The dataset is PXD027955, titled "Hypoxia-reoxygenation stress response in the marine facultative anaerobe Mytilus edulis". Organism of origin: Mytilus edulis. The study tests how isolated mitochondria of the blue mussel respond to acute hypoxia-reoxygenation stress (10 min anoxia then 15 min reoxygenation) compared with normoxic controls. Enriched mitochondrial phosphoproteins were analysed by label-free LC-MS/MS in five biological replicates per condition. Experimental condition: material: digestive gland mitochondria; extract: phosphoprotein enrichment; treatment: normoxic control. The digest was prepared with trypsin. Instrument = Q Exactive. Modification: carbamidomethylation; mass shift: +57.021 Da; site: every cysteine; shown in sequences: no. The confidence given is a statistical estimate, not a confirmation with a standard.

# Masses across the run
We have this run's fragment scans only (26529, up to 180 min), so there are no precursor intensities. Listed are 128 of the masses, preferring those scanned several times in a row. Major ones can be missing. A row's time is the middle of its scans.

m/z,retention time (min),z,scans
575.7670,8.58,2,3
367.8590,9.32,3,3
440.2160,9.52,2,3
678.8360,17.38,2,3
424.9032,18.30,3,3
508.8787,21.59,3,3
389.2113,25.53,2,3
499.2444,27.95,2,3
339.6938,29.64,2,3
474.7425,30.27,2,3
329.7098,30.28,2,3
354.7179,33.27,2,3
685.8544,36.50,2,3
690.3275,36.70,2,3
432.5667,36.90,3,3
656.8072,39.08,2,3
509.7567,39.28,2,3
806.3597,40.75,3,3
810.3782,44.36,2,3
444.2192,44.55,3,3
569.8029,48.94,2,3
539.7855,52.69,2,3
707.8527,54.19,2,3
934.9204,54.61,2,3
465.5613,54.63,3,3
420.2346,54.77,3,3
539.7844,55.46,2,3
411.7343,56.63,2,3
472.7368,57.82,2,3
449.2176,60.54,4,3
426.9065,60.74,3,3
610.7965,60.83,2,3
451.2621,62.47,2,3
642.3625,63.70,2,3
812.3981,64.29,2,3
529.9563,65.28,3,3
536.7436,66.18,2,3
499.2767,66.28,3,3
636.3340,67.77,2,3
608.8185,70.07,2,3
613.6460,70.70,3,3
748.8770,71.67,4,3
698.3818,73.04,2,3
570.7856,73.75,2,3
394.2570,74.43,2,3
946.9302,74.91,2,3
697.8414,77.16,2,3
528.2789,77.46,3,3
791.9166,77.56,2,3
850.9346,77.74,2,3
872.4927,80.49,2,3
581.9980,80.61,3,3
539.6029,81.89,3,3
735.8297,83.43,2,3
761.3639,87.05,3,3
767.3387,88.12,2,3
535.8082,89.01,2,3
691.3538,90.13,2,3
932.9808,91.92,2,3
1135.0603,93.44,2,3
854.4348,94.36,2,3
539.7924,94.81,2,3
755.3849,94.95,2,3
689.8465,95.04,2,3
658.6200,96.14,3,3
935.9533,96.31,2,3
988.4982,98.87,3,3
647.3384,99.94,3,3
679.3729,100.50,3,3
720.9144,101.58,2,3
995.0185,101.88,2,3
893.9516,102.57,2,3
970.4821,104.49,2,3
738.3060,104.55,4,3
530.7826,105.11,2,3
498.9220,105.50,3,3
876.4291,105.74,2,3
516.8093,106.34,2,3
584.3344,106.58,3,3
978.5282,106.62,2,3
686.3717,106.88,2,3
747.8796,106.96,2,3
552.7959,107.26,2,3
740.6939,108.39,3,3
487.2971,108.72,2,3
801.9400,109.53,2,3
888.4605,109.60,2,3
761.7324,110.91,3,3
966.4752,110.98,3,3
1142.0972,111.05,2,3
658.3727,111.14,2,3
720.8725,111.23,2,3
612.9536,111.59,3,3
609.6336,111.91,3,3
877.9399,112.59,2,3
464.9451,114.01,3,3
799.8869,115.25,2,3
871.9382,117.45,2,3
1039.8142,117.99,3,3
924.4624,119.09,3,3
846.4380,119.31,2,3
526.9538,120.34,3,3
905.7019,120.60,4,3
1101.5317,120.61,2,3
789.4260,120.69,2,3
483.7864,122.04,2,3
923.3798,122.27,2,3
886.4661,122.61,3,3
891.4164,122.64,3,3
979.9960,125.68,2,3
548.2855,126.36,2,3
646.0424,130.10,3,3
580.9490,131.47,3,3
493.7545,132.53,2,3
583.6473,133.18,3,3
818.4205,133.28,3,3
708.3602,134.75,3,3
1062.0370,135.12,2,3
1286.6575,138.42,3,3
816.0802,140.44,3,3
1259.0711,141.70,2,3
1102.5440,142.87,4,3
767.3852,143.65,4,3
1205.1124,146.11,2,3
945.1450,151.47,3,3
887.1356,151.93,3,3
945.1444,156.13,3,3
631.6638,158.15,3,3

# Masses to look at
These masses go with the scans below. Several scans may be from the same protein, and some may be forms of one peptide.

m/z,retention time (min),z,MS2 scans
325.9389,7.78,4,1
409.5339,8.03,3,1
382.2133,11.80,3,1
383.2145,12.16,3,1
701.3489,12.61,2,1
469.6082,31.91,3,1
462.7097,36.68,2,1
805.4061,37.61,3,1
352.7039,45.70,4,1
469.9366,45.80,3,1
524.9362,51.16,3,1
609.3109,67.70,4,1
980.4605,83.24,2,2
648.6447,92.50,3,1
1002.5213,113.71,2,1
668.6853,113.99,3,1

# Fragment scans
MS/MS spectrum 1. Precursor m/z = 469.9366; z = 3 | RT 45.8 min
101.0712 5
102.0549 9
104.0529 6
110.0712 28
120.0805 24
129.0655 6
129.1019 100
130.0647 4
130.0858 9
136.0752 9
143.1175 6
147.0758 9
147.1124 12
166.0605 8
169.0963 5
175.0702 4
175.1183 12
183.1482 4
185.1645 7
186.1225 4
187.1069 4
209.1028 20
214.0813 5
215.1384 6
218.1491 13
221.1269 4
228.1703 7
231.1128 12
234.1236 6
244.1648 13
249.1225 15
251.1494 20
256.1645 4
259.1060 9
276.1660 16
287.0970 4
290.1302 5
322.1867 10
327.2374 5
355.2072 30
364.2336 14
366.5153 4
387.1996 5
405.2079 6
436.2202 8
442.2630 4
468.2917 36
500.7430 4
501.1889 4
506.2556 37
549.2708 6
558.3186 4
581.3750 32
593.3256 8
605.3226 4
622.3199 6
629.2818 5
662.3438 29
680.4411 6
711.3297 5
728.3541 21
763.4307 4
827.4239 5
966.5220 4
Candidate sequences: {"VKVDN(deam)GNVIIHAK": "favoured, 80%", "VKVDNGN(deam)VIIHAK": "outside chance, 15%"}
Source protein: SHSP domain-containing protein (MEDL_36713, A0A8S3SYN5)
Fragment matches (best match):
101.0712 5 ?
102.0549 9 ?
104.0529 6 ?
110.0712 28 immonium H
120.0805 24 ?
129.0655 6 ?
129.1019 100 y1-H2O
130.0647 4 ?
130.0858 9 y1-NH3
136.0752 9 ?
143.1175 6 ?
147.0758 9 ?
147.1124 12 y1
166.0605 8 ?
169.0963 5 ?
175.0702 4 ?
175.1183 12 ?
183.1482 4 ?
185.1645 7 ?
186.1225 4 ?
187.1069 4 ?
209.1028 20 ?
214.0813 5 ?
215.1384 6 ?
218.1491 13 y2
221.1269 4 ?
228.1703 7 b2
231.1128 12 ?
234.1236 6 ?
244.1648 13 ?
249.1225 15 ?
251.1494 20 ?
256.1645 4 ?
259.1060 9 ?
276.1660 16 ?
287.0970 4 internal N(deam)GN
290.1302 5 ?
322.1867 10 internal IHA
327.2374 5 b3
355.2072 30 y3
364.2336 14 internal IIH
366.5153 4 ?
387.1996 5 ?
405.2079 6 b8-H2O++
436.2202 8 ?
442.2630 4 b4
468.2917 36 y4
500.7430 4 ?
501.1889 4 ?
506.2556 37 ?
549.2708 6 ?
558.3186 4 ?
581.3750 32 y5
593.3256 8 ?
605.3226 4 ?
622.3199 6 ?
629.2818 5 ?
662.3438 29 ?
680.4411 6 y6
711.3297 5 b7-NH3
728.3541 21 b7
763.4307 4 ?
827.4239 5 b8
966.5220 4 ?

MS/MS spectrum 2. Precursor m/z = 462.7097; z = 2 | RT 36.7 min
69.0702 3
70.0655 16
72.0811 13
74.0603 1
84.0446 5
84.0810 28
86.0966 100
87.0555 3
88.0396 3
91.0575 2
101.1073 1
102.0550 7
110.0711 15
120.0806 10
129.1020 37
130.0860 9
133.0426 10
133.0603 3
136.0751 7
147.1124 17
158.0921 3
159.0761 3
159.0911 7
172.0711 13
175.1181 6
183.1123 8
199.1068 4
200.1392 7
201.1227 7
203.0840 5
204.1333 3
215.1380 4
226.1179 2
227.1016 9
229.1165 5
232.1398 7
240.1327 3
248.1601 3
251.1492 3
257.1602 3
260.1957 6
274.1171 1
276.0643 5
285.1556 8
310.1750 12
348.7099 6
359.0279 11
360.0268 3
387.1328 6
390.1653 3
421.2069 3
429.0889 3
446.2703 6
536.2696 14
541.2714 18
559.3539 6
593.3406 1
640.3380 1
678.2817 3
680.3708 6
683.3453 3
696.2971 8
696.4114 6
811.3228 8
Candidate sequences: {"LDCPEYK": "secure, 98%"}
Source protein: Heme-binding protein 2 (MEDL_12342, A0A8S3QLT2)
Fragment matches:
69.0702 3 ?
70.0655 16 immonium P
72.0811 13 ?
74.0603 1 ?
84.0446 5 immonium E-H2O
84.0810 28 immonium K-NH3
86.0966 100 immonium L/I
87.0555 3 ?
88.0396 3 immonium D
91.0575 2 ?
101.1073 1 immonium K
102.0550 7 immonium E
110.0711 15 ?
120.0806 10 ?
129.1020 37 y1-H2O
130.0860 9 y1-NH3
133.0426 10 immonium C(cam)
133.0603 3 ?
136.0751 7 immonium Y
147.1124 17 y1
158.0921 3 ?
159.0761 3 ?
159.0911 7 ?
172.0711 13 ?
175.1181 6 ?
183.1123 8 ?
199.1068 4 ?
200.1392 7 ?
201.1227 7 a2
203.0840 5 ?
204.1333 3 ?
215.1380 4 ?
226.1179 2 ?
227.1016 9 ?
229.1165 5 b2
232.1398 7 ?
240.1327 3 ?
248.1601 3 ?
251.1492 3 ?
257.1602 3 ?
260.1957 6 ?
274.1171 1 ?
276.0643 5 ?
285.1556 8 ?
310.1750 12 y2
348.7099 6 ?
359.0279 11 ?
360.0268 3 ?
387.1328 6 internal CPE
390.1653 3 internal PEY
421.2069 3 y3-H2O
429.0889 3 ?
446.2703 6 ?
536.2696 14 y4
541.2714 18 ?
559.3539 6 ?
593.3406 1 ?
640.3380 1 ?
678.2817 3 y5-H2O
680.3708 6 ?
683.3453 3 ?
696.2971 8 y5
696.4114 6 ?
811.3228 8 y6

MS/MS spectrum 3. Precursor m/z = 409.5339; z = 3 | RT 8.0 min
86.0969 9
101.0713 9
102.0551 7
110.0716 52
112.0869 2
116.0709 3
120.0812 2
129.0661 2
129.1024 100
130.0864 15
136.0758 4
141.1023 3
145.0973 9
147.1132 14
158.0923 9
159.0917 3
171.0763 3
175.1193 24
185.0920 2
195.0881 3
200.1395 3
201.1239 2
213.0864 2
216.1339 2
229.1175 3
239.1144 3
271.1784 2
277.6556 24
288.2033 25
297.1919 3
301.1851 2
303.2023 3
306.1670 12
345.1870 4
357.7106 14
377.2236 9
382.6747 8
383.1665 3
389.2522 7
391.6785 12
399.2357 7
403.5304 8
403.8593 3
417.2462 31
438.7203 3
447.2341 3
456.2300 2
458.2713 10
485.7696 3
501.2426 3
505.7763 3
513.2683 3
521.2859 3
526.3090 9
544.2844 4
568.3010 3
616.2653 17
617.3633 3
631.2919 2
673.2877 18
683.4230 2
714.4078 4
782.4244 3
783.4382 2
Candidate sequences: {"QRSEDGHEIR": "secure, 99%"}
Source protein: SHSP domain-containing protein (MEDL_36713, A0A8S3SYN5)
Fragment matches:
86.0969 9 immonium L/I
101.0713 9 a1
102.0551 7 immonium E
110.0716 52 immonium H
112.0869 2 immonium R-NH3
116.0709 3 ?
120.0812 2 ?
129.0661 2 ?
129.1024 100 ?
130.0864 15 ?
136.0758 4 ?
141.1023 3 ?
145.0973 9 ?
147.1132 14 ?
158.0923 9 y1-NH3
159.0917 3 ?
171.0763 3 ?
175.1193 24 y1
185.0920 2 ?
195.0881 3 internal GH
200.1395 3 ?
201.1239 2 ?
213.0864 2 ?
216.1339 2 ?
229.1175 3 ?
239.1144 3 ?
271.1784 2 y2-NH3
277.6556 24 y4++
288.2033 25 y2
297.1919 3 ?
301.1851 2 ?
303.2023 3 ?
306.1670 12 y5++
345.1870 4 ?
357.7106 14 ?
377.2236 9 ?
382.6747 8 ?
383.1665 3 ?
389.2522 7 ?
391.6785 12 ?
399.2357 7 y3-H2O
403.5304 8 precursor-H2O+++
403.8593 3 precursor-NH3+++
417.2462 31 y3
438.7203 3 ?
447.2341 3 ?
456.2300 2 ?
458.2713 10 ?
485.7696 3 ?
501.2426 3 b4
505.7763 3 ?
513.2683 3 ?
521.2859 3 ?
526.3090 9 ?
544.2844 4 ?
568.3010 3 ?
616.2653 17 b5
617.3633 3 ?
631.2919 2 ?
673.2877 18 b6
683.4230 2 ?
714.4078 4 ?
782.4244 3 ?
783.4382 2 ?

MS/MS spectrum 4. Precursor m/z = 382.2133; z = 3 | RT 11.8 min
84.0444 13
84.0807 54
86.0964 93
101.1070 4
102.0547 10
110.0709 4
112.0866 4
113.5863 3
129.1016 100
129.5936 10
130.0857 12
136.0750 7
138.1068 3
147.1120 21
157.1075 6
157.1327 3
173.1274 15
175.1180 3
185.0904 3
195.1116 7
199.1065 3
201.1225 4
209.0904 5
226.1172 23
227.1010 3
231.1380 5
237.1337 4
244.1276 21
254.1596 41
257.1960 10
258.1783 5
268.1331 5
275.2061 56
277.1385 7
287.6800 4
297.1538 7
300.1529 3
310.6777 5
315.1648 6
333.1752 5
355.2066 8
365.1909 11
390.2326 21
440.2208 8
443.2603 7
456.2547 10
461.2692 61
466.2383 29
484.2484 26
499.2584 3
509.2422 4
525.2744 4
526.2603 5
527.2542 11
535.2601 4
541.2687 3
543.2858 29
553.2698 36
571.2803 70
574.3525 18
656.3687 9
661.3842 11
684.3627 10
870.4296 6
Candidate sequences: {"RPETSLADKK": "probable, 90%"}
Source protein: SHSP domain-containing protein (MEDL_36713, A0A8S3SYN5)
Fragment matches:
84.0444 13 immonium E-H2O
84.0807 54 immonium K-NH3
86.0964 93 immonium L/I
101.1070 4 immonium K
102.0547 10 immonium E
110.0709 4 ?
112.0866 4 immonium R-NH3
113.5863 3 ?
129.1016 100 y1-H2O
129.5936 10 y2-NH3++
130.0857 12 y1-NH3
136.0750 7 ?
138.1068 3 y2++
147.1120 21 y1
157.1075 6 ?
157.1327 3 ?
173.1274 15 internal SL-CO
175.1180 3 ?
185.0904 3 ?
195.1116 7 ?
199.1065 3 internal PE-CO
201.1225 4 internal SL
209.0904 5 internal PE-H2O
226.1172 23 ?
227.1010 3 internal PE
231.1380 5 y4++
237.1337 4 b2-NH3
244.1276 21 internal DK
254.1596 41 b2
257.1960 10 y2-H2O
258.1783 5 y2-NH3
268.1331 5 ?
275.2061 56 y2
277.1385 7 b5-H2O++
287.6800 4 y5++
297.1538 7 ?
300.1529 3 internal LAD
310.6777 5 ?
315.1648 6 internal ADK
333.1752 5 ?
355.2066 8 a3
365.1909 11 b3-H2O
390.2326 21 y3
440.2208 8 ?
443.2603 7 y4-H2O
456.2547 10 a4
461.2692 61 y4
466.2383 29 b4-H2O
484.2484 26 b4
499.2584 3 ?
509.2422 4 ?
525.2744 4 ?
526.2603 5 ?
527.2542 11 ?
535.2601 4 ?
541.2687 3 ?
543.2858 29 a5
553.2698 36 b5-H2O
571.2803 70 b5
574.3525 18 y5
656.3687 9 a6
661.3842 11 y6
684.3627 10 b6
870.4296 6 b8

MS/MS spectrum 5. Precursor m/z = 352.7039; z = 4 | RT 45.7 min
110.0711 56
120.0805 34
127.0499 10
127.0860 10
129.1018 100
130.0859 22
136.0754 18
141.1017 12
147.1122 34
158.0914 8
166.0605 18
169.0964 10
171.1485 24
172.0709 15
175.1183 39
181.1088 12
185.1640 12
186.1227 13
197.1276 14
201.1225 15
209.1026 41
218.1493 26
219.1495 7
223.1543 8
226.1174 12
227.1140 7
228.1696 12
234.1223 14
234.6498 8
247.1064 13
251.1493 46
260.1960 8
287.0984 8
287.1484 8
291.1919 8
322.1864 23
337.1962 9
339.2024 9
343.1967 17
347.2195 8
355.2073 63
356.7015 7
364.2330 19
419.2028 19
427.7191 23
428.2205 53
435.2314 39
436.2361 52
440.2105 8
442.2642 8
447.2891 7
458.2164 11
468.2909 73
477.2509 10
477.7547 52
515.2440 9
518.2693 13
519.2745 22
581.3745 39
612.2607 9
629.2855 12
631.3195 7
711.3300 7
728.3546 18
Candidate sequences: {"VKVDN(deam)GNVIIHAK": "probable, 85%", "VKVDNGN(deam)VIIHAK": "outside chance, 10%"}
Source protein: SHSP domain-containing protein (MEDL_36713, A0A8S3SYN5)
Fragment matches (best match):
110.0711 56 immonium H
120.0805 34 ?
127.0499 10 ?
127.0860 10 ?
129.1018 100 y1-H2O
130.0859 22 y1-NH3
136.0754 18 ?
141.1017 12 ?
147.1122 34 y1
158.0914 8 ?
166.0605 18 ?
169.0964 10 ?
171.1485 24 ?
172.0709 15 ?
175.1183 39 ?
181.1088 12 ?
185.1640 12 ?
186.1227 13 ?
197.1276 14 ?
201.1225 15 y2-NH3
209.1026 41 ?
218.1493 26 y2
219.1495 7 ?
223.1543 8 ?
226.1174 12 ?
227.1140 7 ?
228.1696 12 b2
234.1223 14 ?
234.6498 8 y4++
247.1064 13 ?
251.1493 46 ?
260.1960 8 ?
287.0984 8 internal N(deam)GN
287.1484 8 ?
291.1919 8 y5++
322.1864 23 internal IHA
337.1962 9 y3-H2O
339.2024 9 ?
343.1967 17 internal KVD
347.2195 8 ?
355.2073 63 y3
356.7015 7 ?
364.2330 19 internal IIH
419.2028 19 ?
427.7191 23 ?
428.2205 53 ?
435.2314 39 ?
436.2361 52 ?
440.2105 8 ?
442.2642 8 b4
447.2891 7 ?
458.2164 11 ?
468.2909 73 y4
477.2509 10 ?
477.7547 52 ?
515.2440 9 ?
518.2693 13 ?
519.2745 22 ?
581.3745 39 y5
612.2607 9 ?
629.2855 12 ?
631.3195 7 ?
711.3300 7 b7-NH3
728.3546 18 b7

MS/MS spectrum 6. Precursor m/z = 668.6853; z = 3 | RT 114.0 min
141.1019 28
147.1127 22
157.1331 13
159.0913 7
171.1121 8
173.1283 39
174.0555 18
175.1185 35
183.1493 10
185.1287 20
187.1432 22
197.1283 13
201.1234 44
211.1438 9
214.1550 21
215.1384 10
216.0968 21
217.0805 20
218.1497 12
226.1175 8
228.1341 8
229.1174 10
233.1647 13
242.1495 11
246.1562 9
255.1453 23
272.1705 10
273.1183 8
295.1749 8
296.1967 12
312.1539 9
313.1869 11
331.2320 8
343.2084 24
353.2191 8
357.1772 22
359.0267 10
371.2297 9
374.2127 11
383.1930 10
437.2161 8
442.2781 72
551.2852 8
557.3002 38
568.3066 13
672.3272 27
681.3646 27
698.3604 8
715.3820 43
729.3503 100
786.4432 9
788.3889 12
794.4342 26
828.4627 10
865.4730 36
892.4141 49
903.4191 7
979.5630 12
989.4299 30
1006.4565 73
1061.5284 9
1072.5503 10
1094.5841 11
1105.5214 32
Candidate sequences: {"SLNTGIVTLVNYGDDVAPR": "secure, 99%"}
Source protein: ADAM10 (MEDL_12930, A0A8S3QYU6)
Fragment matches:
141.1019 28 ?
147.1127 22 ?
157.1331 13 ?
159.0913 7 ?
171.1121 8 internal GI
173.1283 39 a2
174.0555 18 ?
175.1185 35 y1
183.1493 10 ?
185.1287 20 ?
187.1432 22 internal TL-CO
197.1283 13 internal TL-H2O
201.1234 44 b2
211.1438 9 ?
214.1550 21 ?
215.1384 10 internal TL
216.0968 21 internal NT
217.0805 20 ?
218.1497 12 ?
226.1175 8 ?
228.1341 8 internal LN
229.1174 10 ?
233.1647 13 ?
242.1495 11 ?
246.1562 9 ?
255.1453 23 y2-NH3
272.1705 10 y2
273.1183 8 internal NTG
295.1749 8 ?
296.1967 12 ?
312.1539 9 ?
313.1869 11 ?
331.2320 8 ?
343.2084 24 y3
353.2191 8 ?
357.1772 22 ?
359.0267 10 ?
371.2297 9 internal TGIV
374.2127 11 ?
383.1930 10 internal DVAP
437.2161 8 ?
442.2781 72 y4
551.2852 8 ?
557.3002 38 y5
568.3066 13 b6-H2O
672.3272 27 y6
681.3646 27 ?
698.3604 8 ?
715.3820 43 ?
729.3503 100 y7
786.4432 9 b8
788.3889 12 ?
794.4342 26 ?
828.4627 10 ?
865.4730 36 ?
892.4141 49 y8
903.4191 7 ?
979.5630 12 ?
989.4299 30 y9-NH3
1006.4565 73 y9
1061.5284 9 ?
1072.5503 10 ?
1094.5841 11 ?
1105.5214 32 y10

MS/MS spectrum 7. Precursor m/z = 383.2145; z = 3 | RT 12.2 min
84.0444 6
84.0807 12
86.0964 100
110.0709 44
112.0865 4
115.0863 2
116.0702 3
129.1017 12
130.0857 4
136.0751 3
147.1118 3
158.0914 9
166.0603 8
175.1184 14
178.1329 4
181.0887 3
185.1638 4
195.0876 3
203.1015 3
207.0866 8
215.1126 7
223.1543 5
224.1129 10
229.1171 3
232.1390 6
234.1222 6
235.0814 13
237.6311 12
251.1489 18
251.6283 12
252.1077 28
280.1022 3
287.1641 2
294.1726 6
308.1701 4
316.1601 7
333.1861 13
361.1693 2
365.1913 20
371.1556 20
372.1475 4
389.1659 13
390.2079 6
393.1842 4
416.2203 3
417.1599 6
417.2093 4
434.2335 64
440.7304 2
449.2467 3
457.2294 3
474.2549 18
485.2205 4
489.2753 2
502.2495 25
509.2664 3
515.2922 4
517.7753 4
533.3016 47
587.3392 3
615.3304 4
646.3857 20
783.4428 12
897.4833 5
Candidate sequences: {"IHNHLVTTGR": "secure, 99%"}
Source protein: Glutathione peroxidase (MEDL_57120, A0A8S3UFQ4)
Fragment matches:
84.0444 6 ?
84.0807 12 ?
86.0964 100 immonium L/I
110.0709 44 immonium H
112.0865 4 immonium R-NH3
115.0863 2 ?
116.0702 3 ?
129.1017 12 ?
130.0857 4 ?
136.0751 3 ?
147.1118 3 ?
158.0914 9 y1-NH3
166.0603 8 ?
175.1184 14 y1
178.1329 4 ?
181.0887 3 ?
185.1638 4 ?
195.0876 3 ?
203.1015 3 internal TT
207.0866 8 ?
215.1126 7 y2-NH3
223.1543 5 a2
224.1129 10 internal HN-CO
229.1171 3 ?
232.1390 6 y2
234.1222 6 ?
235.0814 13 ?
237.6311 12 ?
251.1489 18 b2
251.6283 12 b4++
252.1077 28 internal HN
280.1022 3 ?
287.1641 2 ?
294.1726 6 ?
308.1701 4 b5++
316.1601 7 y3-NH3
333.1861 13 y3
361.1693 2 ?
365.1913 20 b3
371.1556 20 ?
372.1475 4 ?
389.1659 13 internal HNH
390.2079 6 ?
393.1842 4 ?
416.2203 3 y4-H2O
417.1599 6 ?
417.2093 4 y4-NH3
434.2335 64 y4
440.7304 2 y8-NH3++
449.2467 3 y8++
457.2294 3 ?
474.2549 18 a4
485.2205 4 b4-NH3
489.2753 2 ?
502.2495 25 b4
509.2664 3 y9-NH3++
515.2922 4 y5-H2O
517.7753 4 y9++
533.3016 47 y5
587.3392 3 a5
615.3304 4 b5
646.3857 20 y6
783.4428 12 y7
897.4833 5 y8

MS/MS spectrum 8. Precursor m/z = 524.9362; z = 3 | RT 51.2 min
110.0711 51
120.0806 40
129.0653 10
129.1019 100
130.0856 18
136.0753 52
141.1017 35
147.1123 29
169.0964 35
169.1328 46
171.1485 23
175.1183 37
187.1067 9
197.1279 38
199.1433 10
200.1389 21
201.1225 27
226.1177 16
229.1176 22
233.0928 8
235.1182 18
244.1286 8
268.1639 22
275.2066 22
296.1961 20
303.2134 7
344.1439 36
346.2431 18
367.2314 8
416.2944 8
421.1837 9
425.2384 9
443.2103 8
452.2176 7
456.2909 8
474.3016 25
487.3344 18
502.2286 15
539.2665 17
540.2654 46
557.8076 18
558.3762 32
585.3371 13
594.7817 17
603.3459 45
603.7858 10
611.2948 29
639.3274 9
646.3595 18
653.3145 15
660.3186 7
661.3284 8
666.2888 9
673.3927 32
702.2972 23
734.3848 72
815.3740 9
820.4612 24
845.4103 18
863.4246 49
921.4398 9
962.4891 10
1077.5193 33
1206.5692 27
Candidate sequences: {"APVVEDVEMEQAKK": "secure, 99%"}
Source protein: SHSP domain-containing protein (MEDL_36713, A0A8S3SYN5)
Fragment matches:
110.0711 51 ?
120.0806 40 ?
129.0653 10 ?
129.1019 100 y1-H2O
130.0856 18 y1-NH3
136.0753 52 ?
141.1017 35 a2
147.1123 29 y1
169.0964 35 b2
169.1328 46 ?
171.1485 23 ?
175.1183 37 ?
187.1067 9 ?
197.1279 38 ?
199.1433 10 ?
200.1389 21 ?
201.1225 27 ?
226.1177 16 ?
229.1176 22 ?
233.0928 8 ?
235.1182 18 ?
244.1286 8 ?
268.1639 22 b3
275.2066 22 y2
296.1961 20 internal PVV
303.2134 7 ?
344.1439 36 internal VED
346.2431 18 y3
367.2314 8 b4
416.2944 8 ?
421.1837 9 ?
425.2384 9 internal PVVE
443.2103 8 internal VVED
452.2176 7 ?
456.2909 8 y4-H2O
474.3016 25 y4
487.3344 18 ?
502.2286 15 ?
539.2665 17 y9++
540.2654 46 internal PVVED
557.8076 18 ?
558.3762 32 ?
585.3371 13 y5-H2O
594.7817 17 y10-H2O++
603.3459 45 y5
603.7858 10 y10++
611.2948 29 b6
639.3274 9 internal PVVEDV
646.3595 18 ?
653.3145 15 y11++
660.3186 7 ?
661.3284 8 ?
666.2888 9 ?
673.3927 32 ?
702.2972 23 ?
734.3848 72 y6
815.3740 9 ?
820.4612 24 ?
845.4103 18 y7-H2O
863.4246 49 y7
921.4398 9 ?
962.4891 10 y8
1077.5193 33 y9
1206.5692 27 y10

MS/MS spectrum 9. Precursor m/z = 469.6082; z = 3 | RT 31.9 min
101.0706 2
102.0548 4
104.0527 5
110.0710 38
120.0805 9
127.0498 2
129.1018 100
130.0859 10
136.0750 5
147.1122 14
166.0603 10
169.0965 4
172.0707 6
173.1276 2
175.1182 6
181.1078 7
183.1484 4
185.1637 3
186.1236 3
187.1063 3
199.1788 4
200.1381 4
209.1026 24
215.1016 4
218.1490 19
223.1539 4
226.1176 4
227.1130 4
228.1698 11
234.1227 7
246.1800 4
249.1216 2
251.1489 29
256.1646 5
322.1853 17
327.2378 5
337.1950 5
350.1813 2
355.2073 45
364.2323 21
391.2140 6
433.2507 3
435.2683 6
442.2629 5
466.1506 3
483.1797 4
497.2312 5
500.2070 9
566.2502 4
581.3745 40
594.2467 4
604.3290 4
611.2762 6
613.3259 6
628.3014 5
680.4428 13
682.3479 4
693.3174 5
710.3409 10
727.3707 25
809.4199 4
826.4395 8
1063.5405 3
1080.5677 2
Against scan 5, the neutral mass is about 0.98 Da lighter. The peaks in common include that scan's b2, b4, y1, y2, y3 and y5. Moved by the same mass: scan 5's b7 to 727.3707.
Candidate sequences: {"VKVDNGNVIIHAK": "secure, 99%"}
Source protein: SHSP domain-containing protein (MEDL_36713, A0A8S3SYN5)
Fragment matches:
101.0706 2 ?
102.0548 4 ?
104.0527 5 ?
110.0710 38 immonium H
120.0805 9 ?
127.0498 2 ?
129.1018 100 y1-H2O
130.0859 10 y1-NH3
136.0750 5 ?
147.1122 14 y1
166.0603 10 ?
169.0965 4 ?
172.0707 6 internal NG
173.1276 2 ?
175.1182 6 ?
181.1078 7 internal HA-CO
183.1484 4 ?
185.1637 3 ?
186.1236 3 ?
187.1063 3 internal VD-CO
199.1788 4 ?
200.1381 4 y2-H2O
209.1026 24 internal HA
215.1016 4 internal VD
218.1490 19 y2
223.1539 4 internal IH-CO
226.1176 4 ?
227.1130 4 ?
228.1698 11 b2
234.1227 7 ?
246.1800 4 ?
249.1216 2 ?
251.1489 29 internal IH
256.1646 5 ?
322.1853 17 internal IHA
327.2378 5 b3
337.1950 5 y3-H2O
350.1813 2 ?
355.2073 45 y3
364.2323 21 internal IIH
391.2140 6 ?
433.2507 3 ?
435.2683 6 internal IIHA
442.2629 5 b4
466.1506 3 ?
483.1797 4 ?
497.2312 5 ?
500.2070 9 ?
566.2502 4 ?
581.3745 40 y5
594.2467 4 ?
604.3290 4 ?
611.2762 6 ?
613.3259 6 b6
628.3014 5 ?
680.4428 13 y6
682.3479 4 ?
693.3174 5 ?
710.3409 10 b7-NH3
727.3707 25 b7
809.4199 4 ?
826.4395 8 b8
1063.5405 3 y10-NH3
1080.5677 2 y10

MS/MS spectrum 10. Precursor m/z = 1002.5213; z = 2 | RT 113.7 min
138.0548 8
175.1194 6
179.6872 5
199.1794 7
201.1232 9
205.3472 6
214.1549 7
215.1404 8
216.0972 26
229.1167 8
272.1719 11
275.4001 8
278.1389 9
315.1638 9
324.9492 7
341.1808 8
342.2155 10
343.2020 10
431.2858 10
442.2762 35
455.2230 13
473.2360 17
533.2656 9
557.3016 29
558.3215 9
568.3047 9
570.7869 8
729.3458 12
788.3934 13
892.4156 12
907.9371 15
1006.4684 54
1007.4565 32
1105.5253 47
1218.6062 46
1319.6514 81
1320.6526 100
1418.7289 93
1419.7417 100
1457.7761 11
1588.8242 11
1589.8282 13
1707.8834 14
The same neutral mass as scan 6, in a different charge state and at about the same time. Shared peaks include scan 6's y2, y3, y4, y5, y7, y8, y9 and y10.
Candidate sequences: {"SLNTGIVTLVNYGDDVAPR": "secure, 99%"}
Source protein: ADAM10 (MEDL_12930, A0A8S3QYU6)
Fragment matches:
138.0548 8 ?
175.1194 6 y1
179.6872 5 ?
199.1794 7 ?
201.1232 9 b2
205.3472 6 ?
214.1549 7 ?
215.1404 8 internal TL
216.0972 26 internal NT
229.1167 8 ?
272.1719 11 y2
275.4001 8 ?
278.1389 9 ?
315.1638 9 b3
324.9492 7 ?
341.1808 8 ?
342.2155 10 ?
343.2020 10 y3
431.2858 10 ?
442.2762 35 y4
455.2230 13 b5-H2O
473.2360 17 b5
533.2656 9 ?
557.3016 29 y5
558.3215 9 ?
568.3047 9 b6-H2O
570.7869 8 ?
729.3458 12 y7
788.3934 13 ?
892.4156 12 y8
907.9371 15 ?
1006.4684 54 y9
1007.4565 32 ?
1105.5253 47 y10
1218.6062 46 y11
1319.6514 81 y12
1320.6526 100 y12 isotope
1418.7289 93 y13
1419.7417 100 y13 isotope
1457.7761 11 ?
1588.8242 11 y15
1589.8282 13 y15 isotope
1707.8834 14 ?

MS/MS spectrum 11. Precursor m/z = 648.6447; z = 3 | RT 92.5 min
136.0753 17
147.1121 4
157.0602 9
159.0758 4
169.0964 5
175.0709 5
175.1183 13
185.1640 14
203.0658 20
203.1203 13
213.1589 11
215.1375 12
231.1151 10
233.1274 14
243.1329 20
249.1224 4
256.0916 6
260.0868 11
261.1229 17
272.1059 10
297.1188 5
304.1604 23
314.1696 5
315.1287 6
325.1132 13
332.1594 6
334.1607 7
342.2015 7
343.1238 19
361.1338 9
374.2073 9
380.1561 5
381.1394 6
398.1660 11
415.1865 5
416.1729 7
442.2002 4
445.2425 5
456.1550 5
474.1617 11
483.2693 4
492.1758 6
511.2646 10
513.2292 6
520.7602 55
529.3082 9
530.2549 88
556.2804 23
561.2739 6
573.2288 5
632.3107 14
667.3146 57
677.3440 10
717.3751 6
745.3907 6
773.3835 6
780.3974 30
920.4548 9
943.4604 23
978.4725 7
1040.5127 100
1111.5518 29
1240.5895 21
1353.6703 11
Candidate sequences: {"SDGTMVLEAPYLHPEER": "secure, 99%"}
Source protein: SHSP domain-containing protein (MEDL_36713, A0A8S3SYN5)
Fragment matches:
136.0753 17 immonium Y
147.1121 4 ?
157.0602 9 ?
159.0758 4 internal GT
169.0964 5 internal AP
175.0709 5 a2
175.1183 13 y1
185.1640 14 internal VL-CO
203.0658 20 b2
203.1203 13 internal MV-CO
213.1589 11 internal VL
215.1375 12 internal LE-CO
231.1151 10 internal MV
233.1274 14 internal PY-CO
243.1329 20 internal LE
249.1224 4 ?
256.0916 6 ?
260.0868 11 b3
261.1229 17 internal PY
272.1059 10 ?
297.1188 5 ?
304.1604 23 y2
314.1696 5 internal LEA
315.1287 6 ?
325.1132 13 ?
332.1594 6 internal APY
334.1607 7 y5++
342.2015 7 internal VLE
343.1238 19 b4-H2O
361.1338 9 b4
374.2073 9 internal PYL
380.1561 5 ?
381.1394 6 ?
398.1660 11 ?
415.1865 5 ?
416.1729 7 y3-NH3
442.2002 4 ?
445.2425 5 internal APYL
456.1550 5 ?
474.1617 11 b5-H2O
483.2693 4 ?
492.1758 6 b5
511.2646 10 internal PYLH
513.2292 6 y4-NH3
520.7602 55 y8++
529.3082 9 ?
530.2549 88 y4
556.2804 23 y9++
561.2739 6 ?
573.2288 5 b6-H2O
632.3107 14 ?
667.3146 57 y5
677.3440 10 y11++
717.3751 6 ?
745.3907 6 ?
773.3835 6 ?
780.3974 30 y6
920.4548 9 ?
943.4604 23 y7
978.4725 7 ?
1040.5127 100 y8
1111.5518 29 y9
1240.5895 21 y10
1353.6703 11 y11

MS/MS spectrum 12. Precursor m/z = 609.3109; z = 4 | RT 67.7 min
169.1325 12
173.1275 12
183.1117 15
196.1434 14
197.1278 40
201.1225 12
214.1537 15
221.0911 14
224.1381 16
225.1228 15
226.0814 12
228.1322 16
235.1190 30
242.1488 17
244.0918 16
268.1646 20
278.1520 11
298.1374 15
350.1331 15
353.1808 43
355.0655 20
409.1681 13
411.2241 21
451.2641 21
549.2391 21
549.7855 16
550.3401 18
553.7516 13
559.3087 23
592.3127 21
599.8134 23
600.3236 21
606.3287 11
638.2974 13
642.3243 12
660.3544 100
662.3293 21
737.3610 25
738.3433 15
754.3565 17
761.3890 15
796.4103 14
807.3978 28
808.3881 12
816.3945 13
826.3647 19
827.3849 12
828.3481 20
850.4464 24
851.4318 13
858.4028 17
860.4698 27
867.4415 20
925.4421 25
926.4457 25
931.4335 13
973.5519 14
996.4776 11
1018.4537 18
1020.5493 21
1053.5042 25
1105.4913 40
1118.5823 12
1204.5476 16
Candidate sequences: {"QLQVVPHEGGALVSSDSHSNLMK via the M+1 peak": "probable, 90%"}
Source protein: SHSP domain-containing protein (MEDL_36713, A0A8S3SYN5)
Fragment matches:
169.1325 12 ?
173.1275 12 ?
183.1117 15 ?
196.1434 14 ?
197.1278 40 ?
201.1225 12 ?
214.1537 15 a2
221.0911 14 ?
224.1381 16 b2-H2O
225.1228 15 b2-NH3
226.0814 12 internal EGG-H2O
228.1322 16 ?
235.1190 30 ?
242.1488 17 b2
244.0918 16 internal EGG
268.1646 20 ?
278.1520 11 y2
298.1374 15 ?
350.1331 15 ?
353.1808 43 b3-NH3
355.0655 20 ?
409.1681 13 ?
411.2241 21 ?
451.2641 21 b4-H2O
549.2391 21 internal PHEGGA
549.7855 16 b11-H2O++
550.3401 18 b5-H2O
553.7516 13 ?
559.3087 23 ?
592.3127 21 y5
599.8134 23 ?
600.3236 21 ?
606.3287 11 b12-H2O++
638.2974 13 ?
642.3243 12 ?
660.3544 100 ?
662.3293 21 ?
737.3610 25 ?
738.3433 15 ?
754.3565 17 ?
761.3890 15 ?
796.4103 14 ?
807.3978 28 y16-H2O++
808.3881 12 ?
816.3945 13 y7
826.3647 19 ?
827.3849 12 ?
828.3481 20 ?
850.4464 24 ?
851.4318 13 ?
858.4028 17 ?
860.4698 27 ?
867.4415 20 ?
925.4421 25 ?
926.4457 25 ?
931.4335 13 y8
973.5519 14 ?
996.4776 11 ?
1018.4537 18 y9
1020.5493 21 ?
1053.5042 25 ?
1105.4913 40 y10
1118.5823 12 ?
1204.5476 16 y11

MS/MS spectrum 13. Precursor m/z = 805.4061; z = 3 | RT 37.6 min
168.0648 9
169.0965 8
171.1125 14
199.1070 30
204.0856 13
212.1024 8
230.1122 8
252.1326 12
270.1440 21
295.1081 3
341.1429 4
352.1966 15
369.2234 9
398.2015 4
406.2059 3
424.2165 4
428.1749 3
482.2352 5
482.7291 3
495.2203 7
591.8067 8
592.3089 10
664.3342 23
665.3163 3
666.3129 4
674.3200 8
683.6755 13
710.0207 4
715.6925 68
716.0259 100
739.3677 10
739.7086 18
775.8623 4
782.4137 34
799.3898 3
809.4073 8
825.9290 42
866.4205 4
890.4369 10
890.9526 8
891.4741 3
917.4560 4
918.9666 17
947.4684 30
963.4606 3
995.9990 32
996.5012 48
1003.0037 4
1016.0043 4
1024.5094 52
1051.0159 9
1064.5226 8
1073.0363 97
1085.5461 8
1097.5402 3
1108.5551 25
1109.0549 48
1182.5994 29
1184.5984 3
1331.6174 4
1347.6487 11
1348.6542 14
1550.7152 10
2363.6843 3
Candidate sequences: {"TPAPGPGGESPQRPPAGTSTTTPPR": "secure, 99%"}
Source protein: Dynein light intermediate chain (MEDL_25344, A0A8S3RSU2)
Fragment matches:
168.0648 9 ?
169.0965 8 internal PA
171.1125 14 a2
199.1070 30 b2
204.0856 13 ?
212.1024 8 internal GPG
230.1122 8 internal AGT
252.1326 12 b3-H2O
270.1440 21 b3
295.1081 3 ?
341.1429 4 internal PGGE
352.1966 15 y3-NH3
369.2234 9 y3
398.2015 4 ?
406.2059 3 b5-H2O
424.2165 4 b5
428.1749 3 internal PGGES
482.2352 5 ?
482.7291 3 ?
495.2203 7 internal PGPGGE
591.8067 8 y12++
592.3089 10 y12++ isotope
664.3342 23 ?
665.3163 3 ?
666.3129 4 ?
674.3200 8 ?
683.6755 13 ?
710.0207 4 ?
715.6925 68 y22+++
716.0259 100 y22+++ isotope
739.3677 10 y23+++
739.7086 18 y23+++ isotope
775.8623 4 ?
782.4137 34 y15++
799.3898 3 ?
809.4073 8 ?
825.9290 42 y16++
866.4205 4 ?
890.4369 10 ?
890.9526 8 ?
891.4741 3 ?
917.4560 4 y9
918.9666 17 y18++
947.4684 30 y19++
963.4606 3 ?
995.9990 32 y20++
996.5012 48 y20++ isotope
1003.0037 4 ?
1016.0043 4 y21-NH3++
1024.5094 52 y21++
1051.0159 9 ?
1064.5226 8 y22-NH3++
1073.0363 97 y22++
1085.5461 8 y11
1097.5402 3 ?
1108.5551 25 y23++
1109.0549 48 y23++ isotope
1182.5994 29 y12
1184.5984 3 ?
1331.6174 4 ?
1347.6487 11 ?
1348.6542 14 ?
1550.7152 10 ?
2363.6843 3 ?

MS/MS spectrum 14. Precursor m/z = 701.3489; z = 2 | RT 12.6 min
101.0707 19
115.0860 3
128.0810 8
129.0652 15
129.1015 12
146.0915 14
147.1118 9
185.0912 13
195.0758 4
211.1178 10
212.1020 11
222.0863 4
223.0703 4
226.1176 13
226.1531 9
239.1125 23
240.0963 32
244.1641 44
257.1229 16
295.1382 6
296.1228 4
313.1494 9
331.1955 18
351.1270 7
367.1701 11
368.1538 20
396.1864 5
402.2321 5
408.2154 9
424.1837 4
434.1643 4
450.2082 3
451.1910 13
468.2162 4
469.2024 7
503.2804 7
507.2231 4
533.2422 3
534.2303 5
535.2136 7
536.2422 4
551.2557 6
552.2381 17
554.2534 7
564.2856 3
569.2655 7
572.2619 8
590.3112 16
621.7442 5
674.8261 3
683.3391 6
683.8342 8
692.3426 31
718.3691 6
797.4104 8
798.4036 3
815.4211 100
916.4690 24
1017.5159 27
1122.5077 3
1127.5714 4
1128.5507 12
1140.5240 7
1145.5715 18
Candidate sequences: {"QQQTTPQSTASPK": "secure, 99%"}
Source protein: Dynein light intermediate chain (MEDL_25344, A0A8S3RSU2)
Fragment matches:
101.0707 19 a1
115.0860 3 ?
128.0810 8 ?
129.0652 15 ?
129.1015 12 y1-H2O
146.0915 14 ?
147.1118 9 y1
185.0912 13 internal SP
195.0758 4 ?
211.1178 10 ?
212.1020 11 ?
222.0863 4 ?
223.0703 4 ?
226.1176 13 internal PQ
226.1531 9 y2-H2O
239.1125 23 b2-H2O
240.0963 32 b2-NH3
244.1641 44 y2
257.1229 16 b2
295.1382 6 internal PQS-H2O
296.1228 4 ?
313.1494 9 internal PQS
331.1955 18 y3
351.1270 7 ?
367.1701 11 b3-H2O
368.1538 20 b3-NH3
396.1864 5 ?
402.2321 5 y4
408.2154 9 y8++
424.1837 4 ?
434.1643 4 ?
450.2082 3 ?
451.1910 13 ?
468.2162 4 b4-H2O
469.2024 7 b4-NH3
503.2804 7 y5
507.2231 4 ?
533.2422 3 ?
534.2303 5 ?
535.2136 7 ?
536.2422 4 ?
551.2557 6 ?
552.2381 17 ?
554.2534 7 ?
564.2856 3 y11-H2O++
569.2655 7 b5-H2O
572.2619 8 internal PQSTAS
590.3112 16 y6
621.7442 5 ?
674.8261 3 ?
683.3391 6 ?
683.8342 8 ?
692.3426 31 precursor-H2O++
718.3691 6 y7
797.4104 8 y8-H2O
798.4036 3 ?
815.4211 100 y8
916.4690 24 y9
1017.5159 27 y10
1122.5077 3 ?
1127.5714 4 y11-H2O
1128.5507 12 y11-NH3
1140.5240 7 b11-H2O
1145.5715 18 y11

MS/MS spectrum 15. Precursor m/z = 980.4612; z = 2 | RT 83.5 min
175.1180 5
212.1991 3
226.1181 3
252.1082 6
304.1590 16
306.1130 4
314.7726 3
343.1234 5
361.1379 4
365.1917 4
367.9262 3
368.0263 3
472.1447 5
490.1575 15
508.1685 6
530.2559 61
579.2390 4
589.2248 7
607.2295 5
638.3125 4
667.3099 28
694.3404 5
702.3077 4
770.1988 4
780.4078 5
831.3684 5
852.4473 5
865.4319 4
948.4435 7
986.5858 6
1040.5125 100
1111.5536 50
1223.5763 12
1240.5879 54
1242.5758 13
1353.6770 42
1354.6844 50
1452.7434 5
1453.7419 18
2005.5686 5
Relative to scan 11, the neutral mass is about 16.00 Da heavier. Recurring here: scan 11's y2, y4, y5, y6, y8, y9, y10 and y11. Shifted by that mass: scan 11's b5 to 508.1685.
Candidate sequences: {"SDGTM(ox)VLEAPYLHPEER": "secure, 99%"}
Source protein: SHSP domain-containing protein (MEDL_36713, A0A8S3SYN5)
Fragment matches:
175.1180 5 y1
212.1991 3 ?
226.1181 3 ?
252.1082 6 ?
304.1590 16 y2
306.1130 4 internal GTM(ox)
314.7726 3 ?
343.1234 5 b4-H2O
361.1379 4 b4
365.1917 4 ?
367.9262 3 ?
368.0263 3 ?
472.1447 5 ?
490.1575 15 b5-H2O
508.1685 6 b5
530.2559 61 y4
579.2390 4 a6
589.2248 7 b6-H2O
607.2295 5 b6
638.3125 4 ?
667.3099 28 y5
694.3404 5 ?
702.3077 4 b7-H2O
770.1988 4 ?
780.4078 5 y6
831.3684 5 b8-H2O
852.4473 5 ?
865.4319 4 ?
948.4435 7 ?
986.5858 6 ?
1040.5125 100 y8
1111.5536 50 y9
1223.5763 12 y10-NH3
1240.5879 54 y10
1242.5758 13 ?
1353.6770 42 y11
1354.6844 50 y11 isotope
1452.7434 5 y12
1453.7419 18 ?
2005.5686 5 ?

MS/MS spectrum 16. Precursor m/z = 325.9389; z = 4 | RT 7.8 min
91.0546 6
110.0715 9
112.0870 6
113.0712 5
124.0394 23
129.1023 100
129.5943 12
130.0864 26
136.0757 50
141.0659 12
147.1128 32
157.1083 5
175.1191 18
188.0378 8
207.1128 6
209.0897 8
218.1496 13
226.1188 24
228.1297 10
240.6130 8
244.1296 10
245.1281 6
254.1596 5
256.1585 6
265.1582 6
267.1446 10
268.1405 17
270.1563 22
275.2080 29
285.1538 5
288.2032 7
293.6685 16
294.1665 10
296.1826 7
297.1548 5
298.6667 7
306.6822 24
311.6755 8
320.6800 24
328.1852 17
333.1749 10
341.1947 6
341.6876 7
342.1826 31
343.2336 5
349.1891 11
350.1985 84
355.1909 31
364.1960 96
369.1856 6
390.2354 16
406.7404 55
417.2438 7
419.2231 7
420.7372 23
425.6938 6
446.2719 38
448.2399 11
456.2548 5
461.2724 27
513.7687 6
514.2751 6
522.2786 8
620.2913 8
Against scan 4, this peptide measures about 156.11 Da heavier. Shared peaks include scan 4's y1, y2, y3 and y4.
Candidate sequences: {"RRPETSLADKK": "secure, 99%"}
Source protein: SHSP domain-containing protein (MEDL_36713, A0A8S3SYN5)
Fragment matches:
91.0546 6 ?
110.0715 9 ?
112.0870 6 immonium R-NH3
113.0712 5 ?
124.0394 23 ?
129.1023 100 y1-H2O
129.5943 12 y2-NH3++
130.0864 26 y1-NH3
136.0757 50 ?
141.0659 12 ?
147.1128 32 y1
157.1083 5 b2++
175.1191 18 ?
188.0378 8 ?
207.1128 6 ?
209.0897 8 ?
218.1496 13 ?
226.1188 24 ?
228.1297 10 ?
240.6130 8 ?
244.1296 10 ?
245.1281 6 ?
254.1596 5 ?
256.1585 6 ?
265.1582 6 ?
267.1446 10 ?
268.1405 17 ?
270.1563 22 b4++
275.2080 29 y2
285.1538 5 ?
288.2032 7 ?
293.6685 16 ?
294.1665 10 ?
296.1826 7 b2-NH3
297.1548 5 ?
298.6667 7 ?
306.6822 24 ?
311.6755 8 b5-H2O++
320.6800 24 b5++
328.1852 17 ?
333.1749 10 ?
341.1947 6 ?
341.6876 7 ?
342.1826 31 ?
343.2336 5 ?
349.1891 11 ?
350.1985 84 ?
355.1909 31 b6-H2O++
364.1960 96 b6++
369.1856 6 ?
390.2354 16 y3
406.7404 55 ?
417.2438 7 ?
419.2231 7 ?
420.7372 23 b7++
425.6938 6 ?
446.2719 38 ?
448.2399 11 ?
456.2548 5 b8++
461.2724 27 y4
513.7687 6 b9++
514.2751 6 b9++ isotope
522.2786 8 b4-NH3
620.2913 8 ?

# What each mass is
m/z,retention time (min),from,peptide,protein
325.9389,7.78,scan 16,RRPETSLADKK,SHSP domain-containing protein (A0A8S3SYN5)
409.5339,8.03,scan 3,QRSEDGHEIR,SHSP domain-containing protein (A0A8S3SYN5)
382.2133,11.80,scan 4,RPETSLADKK,SHSP domain-containing protein (A0A8S3SYN5)
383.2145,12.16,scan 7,IHNHLVTTGR,Glutathione peroxidase (A0A8S3UFQ4)
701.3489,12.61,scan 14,QQQTTPQSTASPK,Dynein light intermediate chain (A0A8S3RSU2)
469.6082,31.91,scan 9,VKVDNGNVIIHAK,SHSP domain-containing protein (A0A8S3SYN5)
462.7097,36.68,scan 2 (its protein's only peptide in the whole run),LDCPEYK,Heme-binding protein 2 (A0A8S3QLT2) (rests on one peptide)
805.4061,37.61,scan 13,TPAPGPGGESPQRPPAGTSTTTPPR,Dynein light intermediate chain (A0A8S3RSU2)
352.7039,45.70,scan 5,VKVDN(deam)GNVIIHAK (site uncertain),SHSP domain-containing protein (A0A8S3SYN5)
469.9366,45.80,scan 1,VKVDN(deam)GNVIIHAK (site uncertain),SHSP domain-containing protein (A0A8S3SYN5)
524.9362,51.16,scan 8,APVVEDVEMEQAKK,SHSP domain-containing protein (A0A8S3SYN5)
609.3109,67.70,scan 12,QLQVVPHEGGALVSSDSHSNLMK via the M+1 peak,SHSP domain-containing protein (A0A8S3SYN5)
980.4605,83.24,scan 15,SDGTM(ox)VLEAPYLHPEER,SHSP domain-containing protein (A0A8S3SYN5)
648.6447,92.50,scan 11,SDGTMVLEAPYLHPEER,SHSP domain-containing protein (A0A8S3SYN5)
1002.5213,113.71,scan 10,SLNTGIVTLVNYGDDVAPR,ADAM10 (A0A8S3QYU6)
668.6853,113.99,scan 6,SLNTGIVTLVNYGDDVAPR,ADAM10 (A0A8S3QYU6)

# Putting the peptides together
- Scans 1, 3, 4, 5, 8, 9, 11, 12, 15 and 16: 7 peptides of SHSP domain-containing protein (MEDL_36713, A0A8S3SYN5). These scans cover residues 53-63, 80-92, 127-166, 193-202 and 234-247 of its 247 residues.
- Scans 13 and 14: 2 peptides of Dynein light intermediate chain (MEDL_25344, A0A8S3RSU2). These scans cover residues 371-408 of its 485 residues.